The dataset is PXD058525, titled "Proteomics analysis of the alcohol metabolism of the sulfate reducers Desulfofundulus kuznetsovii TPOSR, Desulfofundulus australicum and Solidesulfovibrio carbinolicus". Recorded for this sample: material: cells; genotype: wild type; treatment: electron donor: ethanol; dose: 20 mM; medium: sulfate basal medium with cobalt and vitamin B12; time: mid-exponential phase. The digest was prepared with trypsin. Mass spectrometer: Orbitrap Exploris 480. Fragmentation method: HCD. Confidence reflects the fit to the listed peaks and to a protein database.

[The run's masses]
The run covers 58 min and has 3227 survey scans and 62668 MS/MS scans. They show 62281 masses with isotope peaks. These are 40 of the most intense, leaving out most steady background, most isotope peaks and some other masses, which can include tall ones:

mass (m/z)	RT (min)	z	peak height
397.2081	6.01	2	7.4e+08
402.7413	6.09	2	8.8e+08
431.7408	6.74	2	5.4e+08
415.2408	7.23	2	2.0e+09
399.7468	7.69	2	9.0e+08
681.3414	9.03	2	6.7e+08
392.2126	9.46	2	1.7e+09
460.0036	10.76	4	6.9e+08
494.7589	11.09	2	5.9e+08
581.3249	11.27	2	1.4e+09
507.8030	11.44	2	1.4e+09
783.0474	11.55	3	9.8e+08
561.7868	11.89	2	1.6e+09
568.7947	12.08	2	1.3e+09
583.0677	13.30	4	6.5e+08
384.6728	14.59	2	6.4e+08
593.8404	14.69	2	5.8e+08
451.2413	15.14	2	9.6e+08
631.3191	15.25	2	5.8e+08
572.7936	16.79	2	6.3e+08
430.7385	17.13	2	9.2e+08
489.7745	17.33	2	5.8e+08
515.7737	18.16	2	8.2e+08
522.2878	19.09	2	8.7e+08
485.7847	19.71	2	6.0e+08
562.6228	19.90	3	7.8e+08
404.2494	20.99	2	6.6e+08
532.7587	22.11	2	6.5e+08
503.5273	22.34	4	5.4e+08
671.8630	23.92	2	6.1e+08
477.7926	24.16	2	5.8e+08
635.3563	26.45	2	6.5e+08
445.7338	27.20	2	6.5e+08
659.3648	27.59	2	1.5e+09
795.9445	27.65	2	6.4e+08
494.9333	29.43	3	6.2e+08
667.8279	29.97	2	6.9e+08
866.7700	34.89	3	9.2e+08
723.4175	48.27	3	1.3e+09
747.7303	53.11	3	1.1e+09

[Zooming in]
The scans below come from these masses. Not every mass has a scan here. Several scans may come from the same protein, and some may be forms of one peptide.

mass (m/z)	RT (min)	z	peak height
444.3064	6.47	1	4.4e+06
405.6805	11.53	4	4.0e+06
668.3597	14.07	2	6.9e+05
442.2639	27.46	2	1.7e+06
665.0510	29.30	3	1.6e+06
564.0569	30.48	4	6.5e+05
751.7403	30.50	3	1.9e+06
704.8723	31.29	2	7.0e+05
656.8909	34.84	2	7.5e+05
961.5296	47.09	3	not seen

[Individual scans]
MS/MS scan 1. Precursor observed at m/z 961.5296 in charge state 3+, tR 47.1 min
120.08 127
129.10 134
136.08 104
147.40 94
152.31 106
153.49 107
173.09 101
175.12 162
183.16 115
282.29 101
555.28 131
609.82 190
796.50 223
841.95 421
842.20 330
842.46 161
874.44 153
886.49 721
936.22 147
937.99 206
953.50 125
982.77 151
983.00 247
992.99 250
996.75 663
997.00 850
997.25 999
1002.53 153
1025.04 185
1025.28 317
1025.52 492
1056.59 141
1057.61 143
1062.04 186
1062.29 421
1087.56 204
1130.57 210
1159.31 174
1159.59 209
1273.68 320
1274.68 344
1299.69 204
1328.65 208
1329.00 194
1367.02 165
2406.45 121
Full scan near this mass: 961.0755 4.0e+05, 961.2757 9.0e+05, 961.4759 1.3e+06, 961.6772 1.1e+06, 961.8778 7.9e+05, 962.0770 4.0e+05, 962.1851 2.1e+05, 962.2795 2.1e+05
Explained peaks: -
Top hit: unassigned

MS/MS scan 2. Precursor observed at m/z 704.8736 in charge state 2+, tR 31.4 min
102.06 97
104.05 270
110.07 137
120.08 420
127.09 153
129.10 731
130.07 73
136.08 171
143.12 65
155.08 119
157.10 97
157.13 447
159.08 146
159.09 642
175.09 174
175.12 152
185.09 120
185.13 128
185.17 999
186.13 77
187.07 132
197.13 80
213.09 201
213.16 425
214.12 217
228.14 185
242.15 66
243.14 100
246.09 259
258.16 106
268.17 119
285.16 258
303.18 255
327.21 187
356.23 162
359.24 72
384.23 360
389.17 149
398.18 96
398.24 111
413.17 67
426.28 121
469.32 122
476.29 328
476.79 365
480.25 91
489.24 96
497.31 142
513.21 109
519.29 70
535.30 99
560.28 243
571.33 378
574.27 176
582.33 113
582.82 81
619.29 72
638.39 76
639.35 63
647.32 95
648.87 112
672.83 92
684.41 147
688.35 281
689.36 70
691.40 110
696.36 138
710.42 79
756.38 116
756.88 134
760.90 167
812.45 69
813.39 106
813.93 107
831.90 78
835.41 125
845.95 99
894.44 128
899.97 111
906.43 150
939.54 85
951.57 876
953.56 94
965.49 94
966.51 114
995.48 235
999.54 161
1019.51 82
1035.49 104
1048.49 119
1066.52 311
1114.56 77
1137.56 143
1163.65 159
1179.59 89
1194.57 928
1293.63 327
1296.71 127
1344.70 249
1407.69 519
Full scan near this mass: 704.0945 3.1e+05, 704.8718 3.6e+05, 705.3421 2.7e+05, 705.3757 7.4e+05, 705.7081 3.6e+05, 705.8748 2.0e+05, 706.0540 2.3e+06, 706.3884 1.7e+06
Explained peaks: 175.12 is y1 +R, 359.24 is y3 +LA, 571.33 is y5 +PD, 684.41 is y6 +L, 951.57 is y9 +PGL, 476.29 is y9²⁺, 1163.65 is y11 +PD, 582.33 is y11²⁺, 639.35 is y12²⁺ +N, 246.09 is b2 +MN, 696.36 is parent-NH3²⁺, 104.05 is imm M, 476.79 is y9²⁺ M+1
Top hit: MNPDPGLLPDLAR
Confidence: fairly confident

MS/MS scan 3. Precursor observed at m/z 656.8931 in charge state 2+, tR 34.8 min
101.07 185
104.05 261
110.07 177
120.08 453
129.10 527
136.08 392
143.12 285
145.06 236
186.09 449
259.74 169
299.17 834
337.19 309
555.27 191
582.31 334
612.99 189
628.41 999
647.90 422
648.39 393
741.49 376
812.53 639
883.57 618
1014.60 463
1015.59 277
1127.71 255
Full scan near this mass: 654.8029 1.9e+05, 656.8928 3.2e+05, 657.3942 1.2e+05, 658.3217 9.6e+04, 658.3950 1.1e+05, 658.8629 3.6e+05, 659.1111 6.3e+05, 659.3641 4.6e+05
Explained peaks: 628.41 is y6, 741.49 is y7 +L, 812.53 is y8 +A, 883.57 is y9 +A, 1014.60 is y10 +M, 186.09 is b2 +QG, 299.17 is b3 +L, 129.10 is y1-H2O, 555.27 is b6-NH3, 101.07 is a1, 104.05 is imm M
Top hit: QGLMAALPALVTK
Confidence: confident

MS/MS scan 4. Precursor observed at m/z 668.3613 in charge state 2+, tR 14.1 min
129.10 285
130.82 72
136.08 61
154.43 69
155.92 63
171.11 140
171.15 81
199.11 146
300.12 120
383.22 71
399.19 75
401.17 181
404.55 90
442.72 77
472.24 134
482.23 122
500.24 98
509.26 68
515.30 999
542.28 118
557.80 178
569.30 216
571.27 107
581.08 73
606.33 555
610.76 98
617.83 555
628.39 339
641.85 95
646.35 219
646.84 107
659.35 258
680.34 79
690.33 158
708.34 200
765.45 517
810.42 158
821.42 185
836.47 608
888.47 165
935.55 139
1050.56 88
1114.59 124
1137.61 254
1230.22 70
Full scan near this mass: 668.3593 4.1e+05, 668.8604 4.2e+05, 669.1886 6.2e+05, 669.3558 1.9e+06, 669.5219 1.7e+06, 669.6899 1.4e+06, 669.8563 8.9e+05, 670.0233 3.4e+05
Explained peaks: 515.30 is y5, 628.39 is y6 +I, 765.45 is y7 +H, 383.22 is y7²⁺, 836.47 is y8 +A, 935.55 is y9 +V, 1050.56 is y10 +D, 1137.61 is y11 +S, 569.30 is y11²⁺, 617.83 is y12²⁺ +P, 199.11 is b2 +TP, 401.17 is b4 +SD, 500.24 is b5 +V, 571.27 is b6 +A, 708.34 is b7 +H, 821.42 is b8 +I, 482.23 is b5-H2O, 690.33 is b7-H2O, 171.11 is a2, 472.24 is a5, 680.34 is a7, 659.35 is parent-H2O²⁺, 300.12 is int. PSD, 399.19 is int. PSDV
Top hit: TPSDVAHIPTAAR
Confidence: confident

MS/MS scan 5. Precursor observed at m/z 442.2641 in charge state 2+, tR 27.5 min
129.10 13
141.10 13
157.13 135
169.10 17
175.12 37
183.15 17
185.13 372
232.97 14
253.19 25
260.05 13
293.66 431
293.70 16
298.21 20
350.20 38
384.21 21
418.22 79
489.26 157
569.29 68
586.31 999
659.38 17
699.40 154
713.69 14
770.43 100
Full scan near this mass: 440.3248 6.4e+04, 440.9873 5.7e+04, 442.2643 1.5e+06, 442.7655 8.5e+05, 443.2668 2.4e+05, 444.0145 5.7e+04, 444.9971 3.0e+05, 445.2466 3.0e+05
Explained peaks: 175.12 is y1 +R, 418.22 is y3 +GW, 489.26 is y4 +A, 586.31 is y5 +P, 293.66 is y5²⁺, 699.40 is y6 +L, 350.20 is y6²⁺, 770.43 is y7 +A, 185.13 is b2 +LA, 298.21 is b3 +L, 569.29 is y5-NH3, 157.13 is a2, 141.10 is int. PA-CO, 169.10 is int. PA
Top hit: LALPAGWR
Confidence: confident

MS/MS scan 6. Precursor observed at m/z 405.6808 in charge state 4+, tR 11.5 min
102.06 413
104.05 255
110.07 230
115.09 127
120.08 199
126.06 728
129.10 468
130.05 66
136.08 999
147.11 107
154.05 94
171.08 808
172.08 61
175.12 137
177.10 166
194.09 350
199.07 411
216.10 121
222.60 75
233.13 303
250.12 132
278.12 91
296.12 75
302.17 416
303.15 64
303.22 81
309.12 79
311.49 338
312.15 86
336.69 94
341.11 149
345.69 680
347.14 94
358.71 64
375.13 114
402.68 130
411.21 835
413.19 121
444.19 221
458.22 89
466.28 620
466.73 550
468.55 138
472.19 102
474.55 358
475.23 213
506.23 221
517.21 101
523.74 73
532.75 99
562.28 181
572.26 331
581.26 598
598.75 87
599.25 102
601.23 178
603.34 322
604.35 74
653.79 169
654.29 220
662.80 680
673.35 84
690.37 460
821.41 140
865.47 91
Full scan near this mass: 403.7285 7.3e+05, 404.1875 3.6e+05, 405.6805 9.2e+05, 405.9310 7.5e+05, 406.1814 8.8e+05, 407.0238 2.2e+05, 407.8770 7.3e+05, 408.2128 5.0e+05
Explained peaks: -
Top hit: unassigned

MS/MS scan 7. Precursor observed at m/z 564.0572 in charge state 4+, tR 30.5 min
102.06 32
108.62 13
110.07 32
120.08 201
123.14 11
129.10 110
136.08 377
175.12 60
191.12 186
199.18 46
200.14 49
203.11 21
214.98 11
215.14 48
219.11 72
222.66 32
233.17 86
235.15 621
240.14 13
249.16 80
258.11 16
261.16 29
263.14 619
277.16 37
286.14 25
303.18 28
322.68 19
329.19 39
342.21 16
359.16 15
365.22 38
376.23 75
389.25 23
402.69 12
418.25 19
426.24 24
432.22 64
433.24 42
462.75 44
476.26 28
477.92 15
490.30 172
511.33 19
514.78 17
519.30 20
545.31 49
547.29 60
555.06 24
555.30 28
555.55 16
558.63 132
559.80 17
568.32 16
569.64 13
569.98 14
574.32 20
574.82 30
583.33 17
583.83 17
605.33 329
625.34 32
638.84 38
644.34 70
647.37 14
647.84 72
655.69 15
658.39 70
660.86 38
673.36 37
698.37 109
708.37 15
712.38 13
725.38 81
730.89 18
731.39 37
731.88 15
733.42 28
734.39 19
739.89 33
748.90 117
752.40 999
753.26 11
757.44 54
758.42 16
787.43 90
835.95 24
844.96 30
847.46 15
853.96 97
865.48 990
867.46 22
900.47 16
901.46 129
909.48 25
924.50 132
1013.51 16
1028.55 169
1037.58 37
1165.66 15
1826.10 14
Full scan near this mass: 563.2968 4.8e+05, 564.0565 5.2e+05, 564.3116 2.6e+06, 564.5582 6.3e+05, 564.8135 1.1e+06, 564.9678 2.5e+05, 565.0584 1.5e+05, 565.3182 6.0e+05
Explained peaks: 175.12 is y1 +R, 303.18 is y3 +AG, 432.22 is y4 +E, 545.31 is y5 +L, 658.39 is y6 +L, 787.43 is y7 +E, 924.50 is y8 +H, 462.75 is y8²⁺, 1037.58 is y9 +I, 519.30 is y9²⁺, 1165.66 is y10 +Q, 583.33 is y10²⁺, 647.84 is y11²⁺ +E, 698.37 is y12²⁺ +T, 748.90 is y13²⁺ +T, 853.96 is y15²⁺ +PL, 569.64 is y15³⁺, 219.11 is b2 +AF, 418.25 is b4 +AK, 547.29 is b5 +E, 644.34 is b6 +P, 322.68 is b6²⁺, 757.44 is b7 +L, 574.32 is y10-H2O²⁺, 574.82 is y10-NH3²⁺, 638.84 is y11-H2O²⁺, 739.89 is y13-H2O²⁺, 844.96 is y15-H2O²⁺, 909.48 is y16-H2O²⁺, 725.38 is b13-NH3²⁺, 191.12 is a2, 559.80 is parent-NH3⁴⁺, 329.19 is int. AKE, 359.16 is int. TEQ, 426.24 is int. AKEP, 476.26 is int. FAKE, 102.06 is imm E, 110.07 is imm H, 120.08 is imm F, 583.83 is y10²⁺ M+1
Top hit: AFAKEPLTTEQIHELLEAGR
Confidence: confident

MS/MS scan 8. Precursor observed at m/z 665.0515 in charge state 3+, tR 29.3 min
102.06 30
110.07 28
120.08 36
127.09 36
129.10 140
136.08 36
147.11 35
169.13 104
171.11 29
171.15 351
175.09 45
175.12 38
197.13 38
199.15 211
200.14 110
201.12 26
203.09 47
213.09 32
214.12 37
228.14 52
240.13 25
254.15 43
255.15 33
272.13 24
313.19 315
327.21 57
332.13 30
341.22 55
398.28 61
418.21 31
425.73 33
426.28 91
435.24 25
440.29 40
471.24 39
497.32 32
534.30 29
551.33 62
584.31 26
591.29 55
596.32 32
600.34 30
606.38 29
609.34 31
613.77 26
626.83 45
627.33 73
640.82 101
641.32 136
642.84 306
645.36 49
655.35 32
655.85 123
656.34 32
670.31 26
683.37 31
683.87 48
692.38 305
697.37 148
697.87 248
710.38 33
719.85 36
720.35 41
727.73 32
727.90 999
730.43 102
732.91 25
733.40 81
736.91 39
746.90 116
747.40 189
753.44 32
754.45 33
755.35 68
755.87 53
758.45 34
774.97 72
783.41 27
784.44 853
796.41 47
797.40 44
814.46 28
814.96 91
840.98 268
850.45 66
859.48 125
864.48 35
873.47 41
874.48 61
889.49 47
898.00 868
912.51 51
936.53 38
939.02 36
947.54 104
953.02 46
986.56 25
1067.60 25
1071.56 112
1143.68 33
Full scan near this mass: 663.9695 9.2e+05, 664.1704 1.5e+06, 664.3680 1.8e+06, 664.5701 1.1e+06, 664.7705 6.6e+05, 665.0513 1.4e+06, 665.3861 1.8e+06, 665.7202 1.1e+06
Explained peaks: 175.12 is y1 +R, 435.24 is y3 +YP, 534.30 is y4 +V, 730.43 is y6 +PV, 859.48 is y7 +E, 1071.56 is y9 +PD, 642.84 is y11²⁺ +GR, 692.38 is y12²⁺ +V, 727.90 is y13²⁺ +A, 784.44 is y14²⁺ +L, 840.98 is y15²⁺ +L, 898.00 is y16²⁺ +N, 947.54 is y17²⁺ +V, 199.15 is b2 +VV, 313.19 is b3 +N, 426.28 is b4 +L, 255.15 is y2-NH3, 418.21 is y3-NH3, 683.37 is y12-H2O²⁺, 683.87 is y12-NH3²⁺, 889.49 is y16-NH3²⁺, 939.02 is y17-NH3²⁺, 171.15 is a2, 398.28 is a4, 169.13 is int. PV-CO, 171.11 is int. AV, 197.13 is int. PV, 200.14 is int. NL-CO, 213.09 is int. PD, 214.12 is int. VN, 228.14 is int. NL, 327.21 is int. VNL, 341.22 is int. NLL, 440.29 is int. VNLL, 102.06 is imm E, 136.08 is imm Y
Top hit: VVNLLAVGRPDEPVVYPR
Confidence: confident

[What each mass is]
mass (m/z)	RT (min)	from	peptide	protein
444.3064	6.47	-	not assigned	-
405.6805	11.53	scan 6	not assigned	-
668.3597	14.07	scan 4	TPSDVAHIPTAAR	D-glycero-beta-D-manno-heptose-7-phosphate kinase (A0A4P6HHA2)
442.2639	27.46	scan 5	LALPAGWR	Nitroreductase domain-containing protein (A0A4P6HLW1)
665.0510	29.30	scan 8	VVNLLAVGRPDEPVVYPR	Nitroreductase domain-containing protein (A0A4P6HLW1)
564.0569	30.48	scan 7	AFAKEPLTTEQIHELLEAGR	Nitroreductase domain-containing protein (A0A4P6HLW1)
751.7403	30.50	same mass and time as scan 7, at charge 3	AFAKEPLTTEQIHELLEAGR	Nitroreductase domain-containing protein (A0A4P6HLW1)
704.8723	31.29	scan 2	MNPDPGLLPDLAR	D-glycero-beta-D-manno-heptose-7-phosphate kinase (A0A4P6HHA2)
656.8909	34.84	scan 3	QGLMAALPALVTK	D-glycero-beta-D-manno-heptose-7-phosphate kinase (A0A4P6HHA2)
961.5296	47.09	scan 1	not assigned	-

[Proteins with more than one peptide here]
- Scans 2, 3 and 4: 3 peptides of D-glycero-beta-D-manno-heptose-7-phosphate kinase (C3Y92_00080, A0A4P6HHA2, Solidesulfovibrio carbinolicus). These scans cover residues 1-13, 146-158 and 266-278 of its 348 residues.
- Scans 5, 7 and 8: 3 peptides of Nitroreductase domain-containing protein (C3Y92_12475, A0A4P6HLW1, Solidesulfovibrio carbinolicus). These scans cover residues 15-34 and 168-193 of its 204 residues.